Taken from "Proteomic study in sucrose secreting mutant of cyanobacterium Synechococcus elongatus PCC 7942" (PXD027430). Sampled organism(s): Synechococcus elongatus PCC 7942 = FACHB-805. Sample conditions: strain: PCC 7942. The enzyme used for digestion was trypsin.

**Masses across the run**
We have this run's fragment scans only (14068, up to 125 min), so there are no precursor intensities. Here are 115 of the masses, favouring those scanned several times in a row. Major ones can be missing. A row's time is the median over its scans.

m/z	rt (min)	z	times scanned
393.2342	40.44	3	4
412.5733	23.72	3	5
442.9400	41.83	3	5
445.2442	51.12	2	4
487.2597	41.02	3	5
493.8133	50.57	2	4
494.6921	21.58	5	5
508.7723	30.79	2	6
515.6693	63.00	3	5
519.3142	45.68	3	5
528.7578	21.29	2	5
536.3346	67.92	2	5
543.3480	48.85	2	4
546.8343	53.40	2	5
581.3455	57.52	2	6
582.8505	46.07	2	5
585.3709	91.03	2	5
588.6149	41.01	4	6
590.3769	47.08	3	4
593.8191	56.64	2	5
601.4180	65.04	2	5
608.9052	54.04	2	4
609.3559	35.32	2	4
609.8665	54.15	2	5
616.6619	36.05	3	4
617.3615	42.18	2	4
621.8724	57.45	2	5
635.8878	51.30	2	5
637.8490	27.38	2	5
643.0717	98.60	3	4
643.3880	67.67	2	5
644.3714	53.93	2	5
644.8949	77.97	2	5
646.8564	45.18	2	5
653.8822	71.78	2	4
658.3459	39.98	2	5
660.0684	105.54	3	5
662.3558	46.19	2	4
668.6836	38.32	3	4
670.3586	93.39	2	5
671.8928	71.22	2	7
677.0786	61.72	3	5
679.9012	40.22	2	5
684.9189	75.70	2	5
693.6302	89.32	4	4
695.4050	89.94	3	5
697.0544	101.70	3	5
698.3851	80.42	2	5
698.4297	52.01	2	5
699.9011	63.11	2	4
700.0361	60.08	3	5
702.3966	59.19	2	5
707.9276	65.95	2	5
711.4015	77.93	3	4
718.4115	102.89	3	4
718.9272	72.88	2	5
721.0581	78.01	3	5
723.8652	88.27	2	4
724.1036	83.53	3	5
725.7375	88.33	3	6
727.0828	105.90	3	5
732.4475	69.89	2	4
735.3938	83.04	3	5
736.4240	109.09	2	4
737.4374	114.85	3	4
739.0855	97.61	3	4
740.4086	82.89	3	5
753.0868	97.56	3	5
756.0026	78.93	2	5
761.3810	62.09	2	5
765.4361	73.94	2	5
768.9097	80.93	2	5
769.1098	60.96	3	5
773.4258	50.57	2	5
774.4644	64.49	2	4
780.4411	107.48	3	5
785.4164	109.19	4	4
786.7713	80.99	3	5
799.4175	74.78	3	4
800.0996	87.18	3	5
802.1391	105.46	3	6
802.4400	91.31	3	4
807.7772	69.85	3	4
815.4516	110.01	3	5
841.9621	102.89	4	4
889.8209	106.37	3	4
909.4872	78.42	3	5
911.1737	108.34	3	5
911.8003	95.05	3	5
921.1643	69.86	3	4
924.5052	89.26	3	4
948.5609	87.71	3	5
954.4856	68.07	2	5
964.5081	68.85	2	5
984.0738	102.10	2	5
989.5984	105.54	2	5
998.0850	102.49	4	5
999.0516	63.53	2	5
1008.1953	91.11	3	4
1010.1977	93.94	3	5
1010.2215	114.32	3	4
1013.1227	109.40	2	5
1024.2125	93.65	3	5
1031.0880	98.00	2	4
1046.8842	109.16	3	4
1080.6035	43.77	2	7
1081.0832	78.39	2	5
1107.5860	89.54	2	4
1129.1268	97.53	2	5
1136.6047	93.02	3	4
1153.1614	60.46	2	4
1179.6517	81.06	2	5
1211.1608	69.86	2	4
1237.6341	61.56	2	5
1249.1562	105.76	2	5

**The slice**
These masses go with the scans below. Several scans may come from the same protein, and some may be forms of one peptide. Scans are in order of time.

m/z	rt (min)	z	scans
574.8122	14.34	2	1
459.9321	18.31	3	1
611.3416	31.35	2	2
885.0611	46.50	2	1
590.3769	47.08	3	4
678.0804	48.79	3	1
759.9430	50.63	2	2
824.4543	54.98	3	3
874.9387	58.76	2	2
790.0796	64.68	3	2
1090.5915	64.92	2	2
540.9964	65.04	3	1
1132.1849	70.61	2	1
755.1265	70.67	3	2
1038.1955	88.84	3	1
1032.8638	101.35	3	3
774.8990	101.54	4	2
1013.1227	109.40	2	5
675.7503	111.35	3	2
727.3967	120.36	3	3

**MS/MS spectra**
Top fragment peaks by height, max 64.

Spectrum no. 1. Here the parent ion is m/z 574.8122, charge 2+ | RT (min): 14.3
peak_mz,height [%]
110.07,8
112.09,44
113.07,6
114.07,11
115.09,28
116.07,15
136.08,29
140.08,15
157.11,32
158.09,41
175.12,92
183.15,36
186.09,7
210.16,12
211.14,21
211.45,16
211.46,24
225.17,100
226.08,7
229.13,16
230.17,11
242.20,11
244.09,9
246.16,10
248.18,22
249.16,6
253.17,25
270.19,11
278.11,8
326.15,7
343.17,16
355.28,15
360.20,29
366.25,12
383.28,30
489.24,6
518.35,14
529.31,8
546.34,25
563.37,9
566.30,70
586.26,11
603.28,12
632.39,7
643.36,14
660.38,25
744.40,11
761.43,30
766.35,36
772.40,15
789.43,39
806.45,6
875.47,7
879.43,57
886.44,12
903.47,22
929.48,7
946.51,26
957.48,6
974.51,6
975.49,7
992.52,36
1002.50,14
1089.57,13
Putative peptide: RIIYNENAR
Probability: 0.99
Lower-ranked matches: none
Protein: Chaperonin GroEL (groEL, P22879)
Assignments: Imm-R-NH3 at 112.09, Imm-Y at 136.08, y1-H2O at 157.11, y1-NH3 at 158.09, y1 at 175.12, int. NA at 186.09, int. NE-H2O at 226.08, y2-NH3 at 229.13, a2 at 242.20, int. NE at 244.09, y2 at 246.16, b2-NH3 at 253.17, b2 at 270.19, int. YN at 278.11, y3-NH3 at 343.17, a3 at 355.28, y3 at 360.20, b3-NH3 at 366.25, b3 at 383.28, y4 at 489.24, a4 at 518.35, b4-NH3 at 529.31, b4 at 546.34, precursor-NH3++ at 566.30, y5-NH3 at 586.26, y5 at 603.28, a5 at 632.39, b5-NH3 at 643.36, b5 at 660.38, a6 at 761.43, y6 at 766.35, b6-NH3 at 772.40, b6 at 789.43, a7 at 875.47, y7 at 879.43, b7-NH3 at 886.44, b7 at 903.47, a8 at 946.51, b8-NH3 at 957.48, b8 at 974.51, y8-NH3 at 975.49, y8 at 992.52

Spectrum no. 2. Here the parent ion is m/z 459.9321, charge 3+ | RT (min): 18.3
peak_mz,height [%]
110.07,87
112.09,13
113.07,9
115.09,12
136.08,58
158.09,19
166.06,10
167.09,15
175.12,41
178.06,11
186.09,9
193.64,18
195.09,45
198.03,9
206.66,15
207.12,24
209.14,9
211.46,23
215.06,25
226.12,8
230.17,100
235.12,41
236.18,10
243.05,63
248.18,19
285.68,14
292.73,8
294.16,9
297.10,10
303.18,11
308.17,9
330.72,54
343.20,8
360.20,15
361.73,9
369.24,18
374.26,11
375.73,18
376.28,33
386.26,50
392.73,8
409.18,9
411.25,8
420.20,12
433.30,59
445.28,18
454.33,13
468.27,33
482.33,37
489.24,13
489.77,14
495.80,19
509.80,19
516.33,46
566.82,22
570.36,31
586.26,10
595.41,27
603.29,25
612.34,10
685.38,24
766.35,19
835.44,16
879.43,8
Compared with scan 1, the neutral mass is about 229.16 Da heavier. The peaks in common include scan 1's y1, y3, y4, y5, y6 and y7.
Putative peptide: [TMT6plex]-RIIYNENAR
Probability: 0.99
Lower-ranked matches: none
Protein: Chaperonin GroEL (groEL, P22879)
Assignments: Imm-R-NH3 at 112.09, Imm-Y at 136.08, y1-NH3 at 158.09, y1 at 175.12, b1++ at 193.64, whole tag at 230.17, y3 at 360.20, b5++ at 445.28, b2-NH3 at 482.33, y4 at 489.24, b6++ at 509.80, b7++ at 566.82, y5-NH3 at 586.26, b3-NH3 at 595.41, y5 at 603.29, y6 at 766.35, y7 at 879.43

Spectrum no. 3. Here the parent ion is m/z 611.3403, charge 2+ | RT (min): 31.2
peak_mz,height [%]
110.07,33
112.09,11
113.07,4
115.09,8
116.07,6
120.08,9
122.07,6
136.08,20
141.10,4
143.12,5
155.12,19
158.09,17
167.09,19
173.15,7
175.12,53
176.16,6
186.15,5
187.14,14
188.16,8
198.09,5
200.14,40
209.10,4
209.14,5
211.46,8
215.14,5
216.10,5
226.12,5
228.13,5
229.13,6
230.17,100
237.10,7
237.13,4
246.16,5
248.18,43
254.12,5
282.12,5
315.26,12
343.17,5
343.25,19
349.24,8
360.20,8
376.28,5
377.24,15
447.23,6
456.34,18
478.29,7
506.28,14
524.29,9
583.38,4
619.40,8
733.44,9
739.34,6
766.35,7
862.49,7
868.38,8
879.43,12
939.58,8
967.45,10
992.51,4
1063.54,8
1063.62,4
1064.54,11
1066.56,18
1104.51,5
Relative to scan 1, this peptide measures about 73.06 Da heavier. The peaks in common include scan 1's y1, y2, y3, y6 and y7. Shifted by that mass: scan 1's b2 to 343.25 (b1 here), b3 to 456.34 (b2 here), b4 to 619.40 (b3 here), b5 to 733.44 (b4 here), b6 to 862.49 (b5 here).
Putative peptide: [TMT6plex]-IIYNENAR
Probability: 0.99
Lower-ranked matches: none
Protein: Chaperonin GroEL (groEL, P22879)
Assignments: Imm-R-NH3 at 112.09, Imm-Y at 136.08, y1-NH3 at 158.09, y1 at 175.12, y2-NH3 at 229.13, whole tag at 230.17, y2 at 246.16, a1 at 315.26, y3-NH3 at 343.17, b1 at 343.25, y3 at 360.20, b2 at 456.34, b3 at 619.40, b4 at 733.44, y6 at 766.35, b5 at 862.49, y7 at 879.43

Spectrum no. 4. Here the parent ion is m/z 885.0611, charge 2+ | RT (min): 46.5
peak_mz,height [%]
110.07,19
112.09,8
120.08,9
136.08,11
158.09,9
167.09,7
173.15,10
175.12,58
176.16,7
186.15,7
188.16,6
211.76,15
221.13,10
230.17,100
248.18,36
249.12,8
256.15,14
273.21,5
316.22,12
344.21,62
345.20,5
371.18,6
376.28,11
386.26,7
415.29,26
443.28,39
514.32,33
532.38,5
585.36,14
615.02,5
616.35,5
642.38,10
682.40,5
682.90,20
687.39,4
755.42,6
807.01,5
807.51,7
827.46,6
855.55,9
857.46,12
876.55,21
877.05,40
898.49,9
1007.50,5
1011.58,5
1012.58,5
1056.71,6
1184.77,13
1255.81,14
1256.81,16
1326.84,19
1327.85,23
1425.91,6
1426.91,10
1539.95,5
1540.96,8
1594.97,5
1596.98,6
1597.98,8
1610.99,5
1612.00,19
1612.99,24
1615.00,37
Putative peptide: [TMT6plex]-NVAAGANAILLK[TMT6plex]R
Probability: 0.99
Lower-ranked matches: none
Protein: Chaperonin GroEL (groEL, P22879)
Assignments: Imm-R-NH3 at 112.09, y1-NH3 at 158.09, y1 at 175.12, whole tag at 230.17, a1 at 316.22, b1 at 344.21, a2 at 415.29, b2 at 443.28, b3 at 514.32, y2 at 532.38, b4 at 585.36, b5 at 642.38, b7 at 827.46, precursor-NH3++ at 876.55, precursor-NH3++ iso1 at 877.05, b8 at 898.49, b9 at 1011.58, b9 iso1 at 1012.58, y7 at 1056.71, y9 at 1184.77, y10 at 1255.81, y10 iso1 at 1256.81, y11 at 1326.84, y11 iso1 at 1327.85, y12 at 1425.91, y12 iso1 at 1426.91

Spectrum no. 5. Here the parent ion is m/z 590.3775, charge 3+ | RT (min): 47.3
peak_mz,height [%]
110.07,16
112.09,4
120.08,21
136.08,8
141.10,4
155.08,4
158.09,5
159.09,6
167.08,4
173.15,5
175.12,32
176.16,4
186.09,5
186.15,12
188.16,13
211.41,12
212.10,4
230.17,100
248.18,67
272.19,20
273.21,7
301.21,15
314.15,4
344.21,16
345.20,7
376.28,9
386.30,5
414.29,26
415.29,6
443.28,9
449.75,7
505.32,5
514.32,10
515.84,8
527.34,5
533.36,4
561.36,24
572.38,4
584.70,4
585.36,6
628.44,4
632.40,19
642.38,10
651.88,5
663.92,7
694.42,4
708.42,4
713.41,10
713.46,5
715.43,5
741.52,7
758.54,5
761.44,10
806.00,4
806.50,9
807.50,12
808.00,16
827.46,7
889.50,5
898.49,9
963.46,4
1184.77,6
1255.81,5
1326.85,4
Same neutral mass as scan 4, in a different charge state. Recurring here: that scan's b4, b5, b7, b8, y1, y9, y10 and y11.
Putative peptide: [TMT6plex]-NVAAGANAILLK[TMT6plex]R
Probability: 0.99
Lower-ranked matches: none
Protein: Chaperonin GroEL (groEL, P22879)
Assignments: Imm-R-NH3 at 112.09, y1-NH3 at 158.09, y1 at 175.12, whole tag at 230.17, int. AGAN at 314.15, b1 at 344.21, a2 at 415.29, b2 at 443.28, b3 at 514.32, precursor-NH3+++ at 584.70, b4 at 585.36, y3-NH3 at 628.44, b5 at 642.38, y11++ at 663.92, b6 at 713.41, y12++ at 713.46, y4-NH3 at 741.52, y4 at 758.54, b7 at 827.46, b8 at 898.49, y9 at 1184.77, y10 at 1255.81, y11 at 1326.85

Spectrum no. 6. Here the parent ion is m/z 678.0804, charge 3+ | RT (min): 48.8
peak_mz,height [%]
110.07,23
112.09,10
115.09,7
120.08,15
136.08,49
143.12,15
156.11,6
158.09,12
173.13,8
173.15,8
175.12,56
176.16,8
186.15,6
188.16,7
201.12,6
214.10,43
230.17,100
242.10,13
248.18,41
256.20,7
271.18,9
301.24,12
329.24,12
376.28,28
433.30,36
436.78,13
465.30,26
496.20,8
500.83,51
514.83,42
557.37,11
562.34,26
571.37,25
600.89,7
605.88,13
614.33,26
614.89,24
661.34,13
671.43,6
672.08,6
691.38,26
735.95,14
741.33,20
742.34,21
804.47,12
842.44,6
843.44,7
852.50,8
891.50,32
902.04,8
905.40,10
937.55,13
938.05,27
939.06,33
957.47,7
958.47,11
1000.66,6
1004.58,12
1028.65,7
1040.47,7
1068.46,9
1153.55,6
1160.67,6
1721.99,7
Putative peptide: [TMT6plex]-VGK[TMT6plex]EGVISLEEGK[TMT6plex]
Probability: 0.99
Lower-ranked matches: none
Protein: Chaperonin GroEL (groEL, P22879)
Assignments: whole tag at 230.17, a1 at 301.24, b1 at 329.24, y1 at 376.28, y2 at 433.30, b4++ at 436.78, b5++ at 465.30, b6++ at 514.83, y3 at 562.34, b7++ at 571.37, b8-H2O++ at 605.88, b8++ at 614.89, b9++ at 671.43, precursor-H2O+++ at 672.08, y4 at 691.38, b10++ at 735.95, y5 at 804.47, y12++ at 852.50, y6 at 891.50, a6 at 1000.66, y7 at 1004.58, b6 at 1028.65, y9 at 1160.67

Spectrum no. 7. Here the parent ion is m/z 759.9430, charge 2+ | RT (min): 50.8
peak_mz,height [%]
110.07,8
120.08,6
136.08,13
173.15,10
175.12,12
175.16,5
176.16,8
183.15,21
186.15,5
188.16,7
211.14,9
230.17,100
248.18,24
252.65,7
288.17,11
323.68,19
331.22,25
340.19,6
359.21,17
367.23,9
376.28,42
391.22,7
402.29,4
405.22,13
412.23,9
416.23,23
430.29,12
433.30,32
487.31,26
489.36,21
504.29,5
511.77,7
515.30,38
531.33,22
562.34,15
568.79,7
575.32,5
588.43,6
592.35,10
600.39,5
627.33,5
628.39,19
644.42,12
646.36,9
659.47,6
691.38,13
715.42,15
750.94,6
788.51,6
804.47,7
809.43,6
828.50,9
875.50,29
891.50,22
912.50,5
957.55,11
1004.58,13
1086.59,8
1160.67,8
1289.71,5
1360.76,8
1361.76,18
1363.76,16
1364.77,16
Compared with scan 6, the neutral mass is about 513.35 Da lighter. Recurring here: that scan's y1, y2, y3, y4, y5, y6, y7 and y9. Shifted by that mass: that scan's b6 to 515.30 (b3 here).
Putative peptide: [TMT6plex]-EGVISLEEGK[TMT6plex]
Probability: 0.99
Lower-ranked matches: none
Protein: Chaperonin GroEL (groEL, P22879)
Assignments: whole tag at 230.17, a1 at 331.22, b1 at 359.21, y1 at 376.28, b2 at 416.23, y2 at 433.30, a3 at 487.31, b3 at 515.30, y3 at 562.34, a4 at 600.39, b4 at 628.39, y4 at 691.38, b5 at 715.42, precursor-H2O++ at 750.94, y5 at 804.47, b6 at 828.50, y6 at 891.50, b7 at 957.55, y7 at 1004.58, b8 at 1086.59, y9 at 1160.67
Probable co-eluting peptide: [TMT6plex]-HHAAYVNNYNNAVK[TMT6plex]DTDLDGQPIEAVIK[TMT6plex], 5+, precursor 760.21. Ions: y2 at 489.36, b2 at 504.29, b3 at 575.32, y3 at 588.43, b4 at 646.36, y4 at 659.47, y5 at 788.51, b5 at 809.43

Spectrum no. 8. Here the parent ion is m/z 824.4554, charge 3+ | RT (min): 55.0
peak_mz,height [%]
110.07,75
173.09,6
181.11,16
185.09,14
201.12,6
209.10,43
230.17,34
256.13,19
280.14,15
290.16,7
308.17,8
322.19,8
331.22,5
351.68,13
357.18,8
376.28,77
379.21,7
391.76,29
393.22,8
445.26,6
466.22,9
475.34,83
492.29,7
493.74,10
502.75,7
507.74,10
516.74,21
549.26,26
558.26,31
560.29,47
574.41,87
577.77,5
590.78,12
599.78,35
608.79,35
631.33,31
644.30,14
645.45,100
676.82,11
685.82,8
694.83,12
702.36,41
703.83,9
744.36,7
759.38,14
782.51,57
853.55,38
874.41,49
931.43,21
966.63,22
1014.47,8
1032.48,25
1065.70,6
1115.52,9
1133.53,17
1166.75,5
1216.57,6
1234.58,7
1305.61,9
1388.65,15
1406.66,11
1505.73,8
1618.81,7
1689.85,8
Putative peptide: [TMT6plex]-TNDAAGDGTTTATVLAHAVVK[TMT6plex]
Probability: 0.99
Lower-ranked matches: none
Protein: Chaperonin GroEL (groEL, P22879)
Assignments: Imm-H at 110.07, int. TA at 173.09, int. AH-CO at 181.11, int. TV at 201.12, int. AH at 209.10, whole tag at 230.17, int. AHA at 280.14, int. HAV at 308.17, int. LAH at 322.19, b1 at 331.22, y1 at 376.28, int. AHAV at 379.21, y5++ at 391.76, int. LAHA at 393.22, b2 at 445.26, y2 at 475.34, b3 at 560.29, y3 at 574.41, b4 at 631.33, y4 at 645.45, b5 at 702.36, b6 at 759.38, y5 at 782.51, y6 at 853.55, b7 at 874.41, b8 at 931.43, y7 at 966.63, b9-H2O at 1014.47, b9 at 1032.48, y8 at 1065.70, b10-H2O at 1115.52, b10 at 1133.53, y9 at 1166.75, b11-H2O at 1216.57, b11 at 1234.58, b12 at 1305.61, b13-H2O at 1388.65, b13 at 1406.66, b14 at 1505.73, b15 at 1618.81, b16 at 1689.85

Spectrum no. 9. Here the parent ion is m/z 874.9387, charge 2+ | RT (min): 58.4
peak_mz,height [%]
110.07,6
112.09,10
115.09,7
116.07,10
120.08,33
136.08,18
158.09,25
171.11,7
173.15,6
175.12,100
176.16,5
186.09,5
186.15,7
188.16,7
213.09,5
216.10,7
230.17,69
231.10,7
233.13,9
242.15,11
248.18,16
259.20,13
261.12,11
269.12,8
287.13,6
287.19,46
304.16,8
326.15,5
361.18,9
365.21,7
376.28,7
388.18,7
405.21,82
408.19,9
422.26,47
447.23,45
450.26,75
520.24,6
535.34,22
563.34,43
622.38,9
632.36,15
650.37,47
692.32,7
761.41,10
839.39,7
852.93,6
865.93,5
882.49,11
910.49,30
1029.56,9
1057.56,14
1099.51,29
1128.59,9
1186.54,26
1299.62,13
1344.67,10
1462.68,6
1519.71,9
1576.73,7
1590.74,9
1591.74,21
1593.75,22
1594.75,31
Putative peptide: [TMT6plex]-GYISPYFATDTER
Probability: 0.99
Lower-ranked matches: none
Protein: Chaperonin GroEL (groEL, P22879)
Assignments: Imm-R-NH3 at 112.09, Imm-F at 120.08, Imm-Y at 136.08, y1-NH3 at 158.09, y1 at 175.12, int. TE-H2O at 213.09, whole tag at 230.17, int. TE at 231.10, int. PY-CO at 233.13, a1 at 259.20, int. PY at 261.12, y2-NH3 at 287.13, b1 at 287.19, y2 at 304.16, y3-NH3 at 388.18, y3 at 405.21, int. PYF at 408.19, a2 at 422.26, b2 at 450.26, y4 at 520.24, a3 at 535.34, b3 at 563.34, a4 at 622.38, b4-H2O at 632.36, b4 at 650.37, y6 at 692.32, y7 at 839.39, precursor-H2O++ at 865.93, a6 at 882.49, b6 at 910.49, a7 at 1029.56, b7 at 1057.56, y9 at 1099.51, b8 at 1128.59, y10 at 1186.54, y11 at 1299.62, b10 at 1344.67, y12 at 1462.68

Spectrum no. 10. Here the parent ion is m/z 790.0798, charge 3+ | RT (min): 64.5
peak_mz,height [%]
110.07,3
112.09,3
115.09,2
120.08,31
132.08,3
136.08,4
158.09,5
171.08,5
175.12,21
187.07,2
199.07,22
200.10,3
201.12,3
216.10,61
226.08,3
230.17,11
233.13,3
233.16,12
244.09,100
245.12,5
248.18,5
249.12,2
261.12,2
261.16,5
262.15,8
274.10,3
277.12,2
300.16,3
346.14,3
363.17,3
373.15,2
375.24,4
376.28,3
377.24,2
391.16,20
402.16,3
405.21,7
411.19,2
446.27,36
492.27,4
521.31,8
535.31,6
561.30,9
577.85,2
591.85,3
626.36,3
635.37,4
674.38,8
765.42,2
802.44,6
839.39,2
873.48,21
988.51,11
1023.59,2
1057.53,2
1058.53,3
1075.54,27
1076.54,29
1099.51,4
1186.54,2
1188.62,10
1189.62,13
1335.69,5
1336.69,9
Compared with scan 9, the neutral mass is about 619.35 Da heavier. The peaks in common include that scan's y1, y3, y7, y9 and y10.
Putative peptide: [TMT6plex]-FDK[TMT6plex]GYISPYFATDTER
Probability: 0.99
Lower-ranked matches: none
Protein: Chaperonin GroEL (groEL, P22879)
Assignments: Imm-R-NH3 at 112.09, Imm-F at 120.08, Imm-Y at 136.08, y1-NH3 at 158.09, y1 at 175.12, whole tag at 230.17, b1 at 377.24, y3 at 405.21, b2 at 492.27, b5++ at 535.31, b6++ at 591.85, b7-H2O++ at 626.36, b7++ at 635.37, b9++ at 765.42, y7 at 839.39, y9 at 1099.51, y10 at 1186.54

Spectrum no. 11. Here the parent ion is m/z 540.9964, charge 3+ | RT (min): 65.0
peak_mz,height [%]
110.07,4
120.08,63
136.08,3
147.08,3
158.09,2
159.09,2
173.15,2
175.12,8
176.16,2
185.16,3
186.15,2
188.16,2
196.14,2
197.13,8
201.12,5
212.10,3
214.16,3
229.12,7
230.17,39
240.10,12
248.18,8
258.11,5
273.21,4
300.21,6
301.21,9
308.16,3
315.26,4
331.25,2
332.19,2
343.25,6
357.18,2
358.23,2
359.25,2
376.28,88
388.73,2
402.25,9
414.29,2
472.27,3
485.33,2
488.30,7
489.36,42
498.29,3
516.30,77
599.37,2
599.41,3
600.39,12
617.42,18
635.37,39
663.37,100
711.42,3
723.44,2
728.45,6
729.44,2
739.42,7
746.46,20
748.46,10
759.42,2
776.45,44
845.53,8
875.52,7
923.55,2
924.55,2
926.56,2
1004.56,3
Putative peptide: [TMT6plex]-ATNFLVEQIK[TMT6plex]
Probability: 0.99
Lower-ranked matches: none
Protein: Chaperonin GroEL (groEL, P22879)
Assignments: Imm-F at 120.08, int. VE-CO at 201.12, int. VE at 229.12, whole tag at 230.17, int. EQ-H2O at 240.10, int. EQ at 258.11, a1 at 273.21, b1 at 301.21, int. VEQ at 357.18, y1-NH3 at 359.25, y1 at 376.28, b2 at 402.25, a3 at 488.30, y2 at 489.36, b3-H2O at 498.29, b3 at 516.30, y3-H2O at 599.41, y3-NH3 at 600.39, y3 at 617.42, a4 at 635.37, b4 at 663.37, y4-H2O at 728.45, y4 at 746.46, a5 at 748.46, b5-NH3 at 759.42, b5 at 776.45, y5 at 845.53, b6 at 875.52, b7 at 1004.56

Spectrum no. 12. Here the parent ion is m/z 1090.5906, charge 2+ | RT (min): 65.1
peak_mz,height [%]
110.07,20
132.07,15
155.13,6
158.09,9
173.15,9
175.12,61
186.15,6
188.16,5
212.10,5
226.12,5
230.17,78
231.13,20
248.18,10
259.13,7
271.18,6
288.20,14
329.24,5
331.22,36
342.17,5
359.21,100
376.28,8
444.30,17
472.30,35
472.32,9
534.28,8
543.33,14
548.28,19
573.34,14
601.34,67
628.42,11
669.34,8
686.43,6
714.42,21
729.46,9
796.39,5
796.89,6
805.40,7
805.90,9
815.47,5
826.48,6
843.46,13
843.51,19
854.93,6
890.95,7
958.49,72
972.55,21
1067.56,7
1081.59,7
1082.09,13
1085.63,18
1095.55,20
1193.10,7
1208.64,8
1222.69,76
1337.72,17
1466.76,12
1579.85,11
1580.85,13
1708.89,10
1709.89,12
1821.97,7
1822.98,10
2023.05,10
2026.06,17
Putative peptide: [TMT6plex]-EIELEDHIENTGVALIR
Probability: 0.99
Lower-ranked matches: none
Protein: Chaperonin GroEL (groEL, P22879)
Assignments: Imm-H at 110.07, y1-NH3 at 158.09, y1 at 175.12, whole tag at 230.17, y2-NH3 at 271.18, y2 at 288.20, a1 at 331.22, b1 at 359.21, a2 at 444.30, b2 at 472.30, y4 at 472.32, a3 at 573.34, b3 at 601.34, y6 at 628.42, b9++ at 669.34, a4 at 686.43, b4 at 714.42, y7 at 729.46, b12-H2O++ at 796.39, b12-H2O++ iso1 at 796.89, b12++ at 805.40, b12++ iso1 at 805.90, a5 at 815.47, y8-NH3 at 826.48, b5 at 843.46, y8 at 843.51, b13++ at 854.93, b6 at 958.49, y9 at 972.55, a7 at 1067.56, precursor-H2O++ at 1081.59, precursor-H2O++ iso1 at 1082.09, y10 at 1085.63, b7 at 1095.55, b8 at 1208.64, y11 at 1222.69, y12 at 1337.72, y13 at 1466.76, y14 at 1579.85, y14 iso1 at 1580.85, y16 at 1821.97, y16 iso1 at 1822.98

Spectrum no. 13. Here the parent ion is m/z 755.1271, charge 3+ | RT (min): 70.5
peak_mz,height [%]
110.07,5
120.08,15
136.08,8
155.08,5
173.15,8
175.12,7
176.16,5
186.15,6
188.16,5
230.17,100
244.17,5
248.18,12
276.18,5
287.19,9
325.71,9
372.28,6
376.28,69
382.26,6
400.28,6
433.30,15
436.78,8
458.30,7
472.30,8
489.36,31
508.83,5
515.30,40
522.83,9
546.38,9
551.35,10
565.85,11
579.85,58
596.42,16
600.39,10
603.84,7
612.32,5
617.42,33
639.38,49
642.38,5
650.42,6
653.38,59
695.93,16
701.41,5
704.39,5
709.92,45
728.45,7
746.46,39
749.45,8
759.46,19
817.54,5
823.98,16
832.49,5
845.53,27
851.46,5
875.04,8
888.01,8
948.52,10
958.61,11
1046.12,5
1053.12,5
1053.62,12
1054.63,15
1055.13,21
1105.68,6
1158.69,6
Compared with scan 11, this peptide measures about 642.39 Da heavier. Recurring here: that scan's y1, y2, y3, y4 and y5. Moved by the same mass: scan 11's b3 to 1158.69 (b7 here).
Putative peptide: [TMT6plex]-GIDK[TMT6plex]ATNFLVEQIK[TMT6plex]
Probability: 0.99
Lower-ranked matches: none
Protein: Chaperonin GroEL (groEL, P22879)
Assignments: Imm-F at 120.08, whole tag at 230.17, b1 at 287.19, a2 at 372.28, y1 at 376.28, b2 at 400.28, b4++ at 436.78, b5++ at 472.30, y2 at 489.36, b3 at 515.30, b6++ at 522.83, b7++ at 579.85, y3-NH3 at 600.39, y3 at 617.42, b8++ at 653.38, b9-NH3++ at 701.41, b9++ at 709.92, y4-H2O at 728.45, y4 at 746.46, precursor-NH3+++ at 749.45, b10++ at 759.46, b11++ at 823.98, y5 at 845.53, y11++ at 875.04, b12++ at 888.01, y6 at 958.61, y7 at 1105.68, b7 at 1158.69

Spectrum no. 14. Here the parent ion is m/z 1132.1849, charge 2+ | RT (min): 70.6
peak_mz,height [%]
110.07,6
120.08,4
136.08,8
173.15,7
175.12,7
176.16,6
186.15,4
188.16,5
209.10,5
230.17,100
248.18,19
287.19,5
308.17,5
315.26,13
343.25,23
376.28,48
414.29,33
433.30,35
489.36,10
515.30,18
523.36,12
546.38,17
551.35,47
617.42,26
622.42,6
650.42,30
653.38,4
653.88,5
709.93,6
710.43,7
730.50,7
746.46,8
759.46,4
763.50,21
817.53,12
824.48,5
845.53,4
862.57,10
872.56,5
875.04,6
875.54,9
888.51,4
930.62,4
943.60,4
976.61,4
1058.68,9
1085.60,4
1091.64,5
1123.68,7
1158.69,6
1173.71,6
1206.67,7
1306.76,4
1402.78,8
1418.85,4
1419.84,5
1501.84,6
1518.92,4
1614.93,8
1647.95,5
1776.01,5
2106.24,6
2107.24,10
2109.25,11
The same neutral mass as scan 13, at another charge and at about the same time. Shared peaks include that scan's b9++, b10++, y1, y2, y3, y4, y5 and y11++.
Putative peptide: [TMT6plex]-GIDK[TMT6plex]ATNFLVEQIK[TMT6plex]
Probability: 0.99
Lower-ranked matches: none
Protein: Chaperonin GroEL (groEL, P22879)
Assignments: Imm-F at 120.08, whole tag at 230.17, b1 at 287.19, y1 at 376.28, y2 at 489.36, b3 at 515.30, y3 at 617.42, b8++ at 653.38, b8++ iso1 at 653.88, b9++ at 709.93, b9++ iso1 at 710.43, y4 at 746.46, b10++ at 759.46, y5 at 845.53, b4 at 872.56, y11++ at 875.04, y11++ iso1 at 875.54, b5 at 943.60, precursor-NH3++ at 1123.68, b7 at 1158.69, b9 at 1418.85, b9 iso1 at 1419.84

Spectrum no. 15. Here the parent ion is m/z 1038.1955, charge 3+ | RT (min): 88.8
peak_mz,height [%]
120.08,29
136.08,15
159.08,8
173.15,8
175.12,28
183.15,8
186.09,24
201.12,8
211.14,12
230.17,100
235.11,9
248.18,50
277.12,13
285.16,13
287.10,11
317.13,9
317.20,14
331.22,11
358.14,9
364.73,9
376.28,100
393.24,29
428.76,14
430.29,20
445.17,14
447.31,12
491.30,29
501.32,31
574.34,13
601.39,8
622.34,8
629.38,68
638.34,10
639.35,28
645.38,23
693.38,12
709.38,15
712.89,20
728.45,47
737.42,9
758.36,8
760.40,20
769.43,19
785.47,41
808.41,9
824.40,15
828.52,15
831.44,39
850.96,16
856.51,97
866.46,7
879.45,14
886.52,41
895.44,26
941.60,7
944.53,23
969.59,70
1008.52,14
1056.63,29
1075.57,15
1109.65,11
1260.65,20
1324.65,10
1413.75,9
Putative peptide: [TMT6plex]-SIAQVGAISAGNDFEVGQMIADAM[Oxidation]DK[TMT6plex]
Probability: 0.95
Lower-ranked matches: none
Protein: Chaperonin GroEL (groEL, P22879)
Assignments: Imm-F at 120.08, int. SA at 159.08, int. GQ at 186.09, int. IS at 201.12, whole tag at 230.17, int. FE at 277.12, int. QVG at 285.16, int. GND at 287.10, int. GQM at 317.13, b1 at 317.20, int. AGND at 358.14, y1 at 376.28, b2 at 430.29, y2 at 491.30, b3 at 501.32, y3-CH4SO at 574.34, a4 at 601.39, b4 at 629.38, y3 at 638.34, y4-CH4SO at 645.38, y4 at 709.38, b5 at 728.45, y5-CH4SO at 760.40, b6 at 785.47, y5 at 824.40, a7 at 828.52, y6-CH4SO at 831.44, b7 at 856.51, y6 at 895.44, a8 at 941.60, y7-CH4SO at 944.53, b8 at 969.59, y7 at 1008.52, b9 at 1056.63, y8-CH4SO at 1075.57, b10-H2O at 1109.65, y10-CH4SO at 1260.65, y10 at 1324.65, b13 at 1413.75

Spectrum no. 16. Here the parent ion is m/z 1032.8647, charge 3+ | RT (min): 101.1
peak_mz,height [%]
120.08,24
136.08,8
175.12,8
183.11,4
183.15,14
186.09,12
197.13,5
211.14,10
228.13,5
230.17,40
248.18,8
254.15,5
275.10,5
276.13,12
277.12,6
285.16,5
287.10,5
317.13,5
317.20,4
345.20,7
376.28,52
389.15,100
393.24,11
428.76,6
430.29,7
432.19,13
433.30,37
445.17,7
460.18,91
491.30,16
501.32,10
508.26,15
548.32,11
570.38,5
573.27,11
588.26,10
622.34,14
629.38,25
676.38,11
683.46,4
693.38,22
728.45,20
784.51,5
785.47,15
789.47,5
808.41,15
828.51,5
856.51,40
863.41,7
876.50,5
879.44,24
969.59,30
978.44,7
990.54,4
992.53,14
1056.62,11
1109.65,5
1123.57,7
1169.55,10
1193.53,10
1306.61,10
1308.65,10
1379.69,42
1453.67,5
Relative to scan 15, this peptide measures about 15.99 Da lighter. Shared peaks include scan 15's b4, b5, b6, b7, b8, b9, y1 and y2. Shifted by that mass: scan 15's y3 to 622.34, y4 to 693.38, y5 to 808.41, y6 to 879.44, y7 to 992.53.
Putative peptide: [TMT6plex]-SIAQVGAISAGNDFEVGQMIADAMDK[TMT6plex]
Probability: 0.99
Lower-ranked matches: none
Protein: Chaperonin GroEL (groEL, P22879)
Assignments: Imm-F at 120.08, int. VGA at 228.13, whole tag at 230.17, int. QVG at 285.16, int. GND at 287.10, int. GQM at 317.13, b1 at 317.20, y1 at 376.28, b2 at 430.29, y2 at 491.30, b3 at 501.32, y3 at 622.34, b4 at 629.38, y4 at 693.38, b5 at 728.45, b6 at 785.47, y5 at 808.41, a7 at 828.51, b7 at 856.51, y6 at 879.44, b8 at 969.59, y7 at 992.53, b9 at 1056.62, b10-H2O at 1109.65, y8 at 1123.57, y10 at 1308.65

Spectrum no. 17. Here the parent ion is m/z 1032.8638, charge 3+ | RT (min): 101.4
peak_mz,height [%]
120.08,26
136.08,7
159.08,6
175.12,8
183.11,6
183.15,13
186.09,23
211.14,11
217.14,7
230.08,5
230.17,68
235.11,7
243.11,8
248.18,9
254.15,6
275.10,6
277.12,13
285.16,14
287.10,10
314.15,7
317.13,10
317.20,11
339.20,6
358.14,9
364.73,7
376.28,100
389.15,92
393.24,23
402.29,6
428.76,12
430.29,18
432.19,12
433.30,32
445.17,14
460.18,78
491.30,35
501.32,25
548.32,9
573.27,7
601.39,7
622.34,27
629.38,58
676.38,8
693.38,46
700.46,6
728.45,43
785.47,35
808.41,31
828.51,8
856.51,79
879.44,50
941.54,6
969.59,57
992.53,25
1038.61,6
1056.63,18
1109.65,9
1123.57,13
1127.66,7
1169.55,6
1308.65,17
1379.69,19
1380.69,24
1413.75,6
Same precursor as scan 16 and at about the same time. Shared peaks include that scan's y2, y3, y4, y5, y6, y7, y8 and y10.
Putative peptide: [TMT6plex]-SIAQVGAISAGNDFEVGQMIADAMDK[TMT6plex]
Probability: 0.99
Lower-ranked matches: none
Protein: Chaperonin GroEL (groEL, P22879)
Assignments: Imm-F at 120.08, int. SA at 159.08, int. GQ at 186.09, int. ND at 230.08, whole tag at 230.17, int. AGN at 243.11, int. FE at 277.12, int. QVG at 285.16, int. GND at 287.10, int. GQM at 317.13, b1 at 317.20, int. AGND at 358.14, y1 at 376.28, a2 at 402.29, b2 at 430.29, y2 at 491.30, b3 at 501.32, a4 at 601.39, y3 at 622.34, b4 at 629.38, y4 at 693.38, a5 at 700.46, b5 at 728.45, b6 at 785.47, y5 at 808.41, a7 at 828.51, b7 at 856.51, y6 at 879.44, b8 at 969.59, y7 at 992.53, b9-H2O at 1038.61, b9 at 1056.63, b10-H2O at 1109.65, y8 at 1123.57, b10 at 1127.66, y10 at 1308.65, b13 at 1413.75

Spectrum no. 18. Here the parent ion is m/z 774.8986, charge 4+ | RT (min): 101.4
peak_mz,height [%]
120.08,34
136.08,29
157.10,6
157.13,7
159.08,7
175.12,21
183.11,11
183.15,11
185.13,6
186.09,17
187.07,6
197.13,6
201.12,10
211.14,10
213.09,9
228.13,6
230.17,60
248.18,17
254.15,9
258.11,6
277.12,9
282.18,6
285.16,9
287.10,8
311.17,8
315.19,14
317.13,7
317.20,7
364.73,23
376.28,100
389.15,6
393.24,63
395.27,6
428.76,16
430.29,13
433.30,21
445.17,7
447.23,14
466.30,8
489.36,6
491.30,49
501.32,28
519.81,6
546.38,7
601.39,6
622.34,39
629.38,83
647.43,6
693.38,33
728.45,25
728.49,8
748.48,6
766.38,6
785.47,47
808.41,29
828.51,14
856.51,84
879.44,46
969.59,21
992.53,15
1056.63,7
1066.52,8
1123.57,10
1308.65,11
Same neutral mass as scan 17, at another charge and at about the same time. Shared peaks include scan 17's y2, y3, y4, y5, y6, y7, y8 and y10.
Putative peptide: [TMT6plex]-SIAQVGAISAGNDFEVGQMIADAMDK[TMT6plex]
Probability: 0.99
Lower-ranked matches: none
Protein: Chaperonin GroEL (groEL, P22879)
Assignments: Imm-F at 120.08, int. VG at 157.10, int. IA-CO at 157.13, int. SA at 159.08, int. IS-H2O at 183.11, int. IA at 185.13, int. GQ at 186.09, int. AD at 187.07, int. IS at 201.12, int. QV at 228.13, whole tag at 230.17, int. ADA at 258.11, int. FE at 277.12, int. QVG at 285.16, int. GND at 287.10, int. GQM at 317.13, b1 at 317.20, y1 at 376.28, int. ADAM at 389.15, b2 at 430.29, y2 at 491.30, b3 at 501.32, a4 at 601.39, y3 at 622.34, b4 at 629.38, y4 at 693.38, b5 at 728.45, b6 at 785.47, y5 at 808.41, a7 at 828.51, b7 at 856.51, y6 at 879.44, b8 at 969.59, y7 at 992.53, b9 at 1056.63, y8 at 1123.57, y10 at 1308.65

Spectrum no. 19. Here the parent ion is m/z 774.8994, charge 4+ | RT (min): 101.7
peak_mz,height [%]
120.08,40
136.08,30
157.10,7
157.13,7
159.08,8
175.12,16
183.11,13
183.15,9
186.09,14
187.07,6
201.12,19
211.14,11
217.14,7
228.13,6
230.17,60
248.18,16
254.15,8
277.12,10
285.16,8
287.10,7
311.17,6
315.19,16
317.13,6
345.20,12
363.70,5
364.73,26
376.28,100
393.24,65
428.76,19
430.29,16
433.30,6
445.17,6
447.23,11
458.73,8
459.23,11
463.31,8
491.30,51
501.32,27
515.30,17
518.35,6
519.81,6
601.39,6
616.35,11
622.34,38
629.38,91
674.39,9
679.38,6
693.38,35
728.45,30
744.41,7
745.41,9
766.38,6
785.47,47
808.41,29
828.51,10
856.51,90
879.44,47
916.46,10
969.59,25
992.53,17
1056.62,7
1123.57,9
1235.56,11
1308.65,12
The same neutral mass as scan 17, at another charge and at about the same time. Shared peaks include that scan's y2, y3, y4, y5, y6, y7, y8 and y10.
Putative peptide: [TMT6plex]-SIAQVGAISAGNDFEVGQMIADAMDK[TMT6plex]
Probability: 0.99
Lower-ranked matches: none
Protein: Chaperonin GroEL (groEL, P22879)
Assignments: Imm-F at 120.08, int. VG at 157.10, int. SA at 159.08, int. IS-H2O at 183.11, int. GQ at 186.09, int. AD at 187.07, int. IS at 201.12, int. QV at 228.13, whole tag at 230.17, int. FE at 277.12, int. QVG at 285.16, int. GND at 287.10, int. GQM at 317.13, y1 at 376.28, b2 at 430.29, y2 at 491.30, b3 at 501.32, a4 at 601.39, y3 at 622.34, b4 at 629.38, y4 at 693.38, b5 at 728.45, b6 at 785.47, y5 at 808.41, a7 at 828.51, b7 at 856.51, y6 at 879.44, b8 at 969.59, y7 at 992.53, b9 at 1056.62, y8 at 1123.57, y10 at 1308.65

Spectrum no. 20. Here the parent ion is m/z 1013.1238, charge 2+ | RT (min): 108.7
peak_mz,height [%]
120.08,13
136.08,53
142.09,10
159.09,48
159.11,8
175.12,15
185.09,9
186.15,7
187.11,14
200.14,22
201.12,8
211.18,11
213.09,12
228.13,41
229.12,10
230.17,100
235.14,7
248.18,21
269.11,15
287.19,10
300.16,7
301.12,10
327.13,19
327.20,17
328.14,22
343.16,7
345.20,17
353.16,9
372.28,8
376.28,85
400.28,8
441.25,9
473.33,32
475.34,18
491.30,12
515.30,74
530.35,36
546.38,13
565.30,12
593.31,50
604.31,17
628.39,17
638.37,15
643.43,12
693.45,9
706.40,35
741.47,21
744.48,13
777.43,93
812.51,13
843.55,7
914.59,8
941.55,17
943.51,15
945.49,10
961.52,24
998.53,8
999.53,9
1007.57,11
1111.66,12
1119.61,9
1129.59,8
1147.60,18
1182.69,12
Putative peptide: [TMT6plex]-GIDILAEAVAVTLGPK[TMT6plex]
Probability: 0.99
Lower-ranked matches: none
Protein: Chaperonin GroEL (groEL, P22879)
Assignments: whole tag at 230.17, b1 at 287.19, int. EAV at 300.16, a2 at 372.28, y1 at 376.28, b2 at 400.28, y2 at 473.33, b3 at 515.30, y3 at 530.35, b4 at 628.39, y4 at 643.43, b5 at 741.47, y5 at 744.48, b6 at 812.51, y6 at 843.55, y7 at 914.59, b7 at 941.55, b9 at 1111.66, b10 at 1182.69

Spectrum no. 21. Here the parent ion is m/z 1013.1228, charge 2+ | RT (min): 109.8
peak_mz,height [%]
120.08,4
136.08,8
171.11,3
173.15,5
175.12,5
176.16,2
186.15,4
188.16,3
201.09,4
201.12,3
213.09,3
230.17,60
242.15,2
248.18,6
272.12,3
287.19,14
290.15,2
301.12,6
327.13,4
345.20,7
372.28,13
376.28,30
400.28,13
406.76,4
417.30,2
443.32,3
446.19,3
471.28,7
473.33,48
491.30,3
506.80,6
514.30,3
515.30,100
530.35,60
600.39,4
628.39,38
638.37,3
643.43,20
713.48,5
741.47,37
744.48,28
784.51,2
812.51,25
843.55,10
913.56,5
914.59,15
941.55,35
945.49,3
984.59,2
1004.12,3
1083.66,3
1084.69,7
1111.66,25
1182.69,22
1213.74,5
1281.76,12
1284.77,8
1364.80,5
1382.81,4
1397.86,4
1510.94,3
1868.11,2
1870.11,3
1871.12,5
Same precursor as scan 20. The peaks in common include scan 20's b10, y1, y2, y3, y4, y5, y6 and y7.
Putative peptide: [TMT6plex]-GIDILAEAVAVTLGPK[TMT6plex]
Probability: 0.99
Lower-ranked matches: none
Protein: Chaperonin GroEL (groEL, P22879)
Assignments: int. AV at 171.11, int. AE at 201.09, int. VT at 201.12, whole tag at 230.17, int. AVA at 242.15, int. AEA at 272.12, b1 at 287.19, a2 at 372.28, y1 at 376.28, b2 at 400.28, y2 at 473.33, b3 at 515.30, y3 at 530.35, a4 at 600.39, b4 at 628.39, y4 at 643.43, a5 at 713.48, b5 at 741.47, y5 at 744.48, a6 at 784.51, b6 at 812.51, y6 at 843.55, a7 at 913.56, y7 at 914.59, b7 at 941.55, precursor-H2O++ at 1004.12, a9 at 1083.66, y9 at 1084.69, b9 at 1111.66, b10 at 1182.69, y10 at 1213.74, b11 at 1281.76, y11 at 1284.77, b12-H2O at 1364.80, b12 at 1382.81, y12 at 1397.86, y13 at 1510.94

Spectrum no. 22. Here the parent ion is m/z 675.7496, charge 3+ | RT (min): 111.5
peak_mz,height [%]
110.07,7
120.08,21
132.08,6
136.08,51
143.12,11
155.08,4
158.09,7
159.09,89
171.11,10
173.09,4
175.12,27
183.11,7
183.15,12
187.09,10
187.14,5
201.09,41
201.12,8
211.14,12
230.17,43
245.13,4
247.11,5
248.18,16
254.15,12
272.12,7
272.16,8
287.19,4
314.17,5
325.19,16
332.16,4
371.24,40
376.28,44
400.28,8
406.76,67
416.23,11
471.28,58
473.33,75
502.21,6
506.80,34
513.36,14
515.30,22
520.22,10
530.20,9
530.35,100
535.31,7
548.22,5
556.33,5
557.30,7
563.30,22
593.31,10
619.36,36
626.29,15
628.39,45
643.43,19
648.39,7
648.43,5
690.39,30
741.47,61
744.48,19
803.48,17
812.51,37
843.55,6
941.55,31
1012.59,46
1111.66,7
The same neutral mass as scan 21, in a different charge state, but 2 min later. Shared peaks include scan 21's b7, b9, y1, y2, y3, y4, y5 and y6.
Putative peptide: [TMT6plex]-GIDILAEAVAVTLGPK[TMT6plex]
Probability: 0.99
Lower-ranked matches: none
Protein: Chaperonin GroEL (groEL, P22879)
Assignments: whole tag at 230.17, int. AVT-H2O at 254.15, int. AEA at 272.12, int. AVT at 272.16, b1 at 287.19, int. LAE at 314.17, y1 at 376.28, b2 at 400.28, y2 at 473.33, b3 at 515.30, y3 at 530.35, b4 at 628.39, y4 at 643.43, b5 at 741.47, y5 at 744.48, b6 at 812.51, y6 at 843.55, b7 at 941.55, b8 at 1012.59, b9 at 1111.66

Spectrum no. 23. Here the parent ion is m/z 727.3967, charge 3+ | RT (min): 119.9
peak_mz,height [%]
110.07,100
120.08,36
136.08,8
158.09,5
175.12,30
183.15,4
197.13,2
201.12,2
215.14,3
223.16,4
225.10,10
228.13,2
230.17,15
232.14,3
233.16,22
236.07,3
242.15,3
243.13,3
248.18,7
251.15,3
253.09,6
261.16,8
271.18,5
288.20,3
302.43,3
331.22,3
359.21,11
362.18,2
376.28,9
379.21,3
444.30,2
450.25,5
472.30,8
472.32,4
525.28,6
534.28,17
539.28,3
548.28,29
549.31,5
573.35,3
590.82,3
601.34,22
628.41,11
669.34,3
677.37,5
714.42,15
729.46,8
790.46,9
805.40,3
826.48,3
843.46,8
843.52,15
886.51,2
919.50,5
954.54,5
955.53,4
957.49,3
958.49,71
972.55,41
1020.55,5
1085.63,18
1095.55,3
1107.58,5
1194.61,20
Same neutral mass as scan 12, in a different charge state, but 55 min later. The peaks in common include that scan's b12++, y1, y2, y4, y6, y7, y9 and y10.
Putative peptide: [TMT6plex]-EIELEDHIENTGVALIR
Probability: 0.99
Lower-ranked matches: none
Protein: Chaperonin GroEL (groEL, P22879)
Assignments: Imm-H at 110.07, y1-NH3 at 158.09, y1 at 175.12, int. IE-CO at 215.14, int. HI-CO at 223.16, int. DH-CO at 225.10, int. GVA at 228.13, whole tag at 230.17, int. IE at 243.13, int. HI at 251.15, int. DH at 253.09, y2-NH3 at 271.18, y2 at 288.20, a1 at 331.22, b1 at 359.21, a2 at 444.30, b2 at 472.30, y4 at 472.32, b7-H2O++ at 539.28, b7++ at 548.28, a3 at 573.35, b3 at 601.34, y6 at 628.41, b9++ at 669.34, b4 at 714.42, y7 at 729.46, b12++ at 805.40, y8-NH3 at 826.48, b5 at 843.46, y9-H2O at 954.54, y9-NH3 at 955.53, b6 at 958.49, y9 at 972.55, y10 at 1085.63, b7 at 1095.55

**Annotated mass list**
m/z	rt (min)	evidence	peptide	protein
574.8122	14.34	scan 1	RIIYNENAR	groEL
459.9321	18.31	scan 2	[TMT6plex]-RIIYNENAR	groEL
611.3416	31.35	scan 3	[TMT6plex]-IIYNENAR	groEL
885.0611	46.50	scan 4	[TMT6plex]-NVAAGANAILLK[TMT6plex]R	groEL
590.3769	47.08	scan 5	[TMT6plex]-NVAAGANAILLK[TMT6plex]R	groEL
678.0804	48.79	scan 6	[TMT6plex]-VGK[TMT6plex]EGVISLEEGK[TMT6plex]	groEL
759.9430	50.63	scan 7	[TMT6plex]-EGVISLEEGK[TMT6plex]	groEL
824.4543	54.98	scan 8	[TMT6plex]-TNDAAGDGTTTATVLAHAVVK[TMT6plex]	groEL
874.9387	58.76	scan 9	[TMT6plex]-GYISPYFATDTER	groEL
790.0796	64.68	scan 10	[TMT6plex]-FDK[TMT6plex]GYISPYFATDTER	groEL
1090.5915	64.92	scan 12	[TMT6plex]-EIELEDHIENTGVALIR	groEL
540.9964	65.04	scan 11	[TMT6plex]-ATNFLVEQIK[TMT6plex]	groEL
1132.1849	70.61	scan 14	[TMT6plex]-GIDK[TMT6plex]ATNFLVEQIK[TMT6plex]	groEL
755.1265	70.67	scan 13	[TMT6plex]-GIDK[TMT6plex]ATNFLVEQIK[TMT6plex]	groEL
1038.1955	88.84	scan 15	[TMT6plex]-SIAQVGAISAGNDFEVGQMIADAM[Oxidation]DK[TMT6plex]	groEL
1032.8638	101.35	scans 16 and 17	[TMT6plex]-SIAQVGAISAGNDFEVGQMIADAMDK[TMT6plex]	groEL
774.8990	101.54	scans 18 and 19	[TMT6plex]-SIAQVGAISAGNDFEVGQMIADAMDK[TMT6plex]	groEL
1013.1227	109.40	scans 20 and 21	[TMT6plex]-GIDILAEAVAVTLGPK[TMT6plex]	groEL
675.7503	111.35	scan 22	[TMT6plex]-GIDILAEAVAVTLGPK[TMT6plex]	groEL
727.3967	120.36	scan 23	[TMT6plex]-EIELEDHIENTGVALIR	groEL

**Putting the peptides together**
- Scans 1, 2, 3, 4, 5, 6, 7, 8, 9, 10, 11, 12, 13, 14, 15, 16, 17, 18, 19, 20, 21, 22 and 23: 13 peptides of Chaperonin GroEL (groEL, P22879). These scans cover residues 4-12, 18-33, 58-74, 80-100, 105-131, 142-180 and 194-209 of its 544 residues.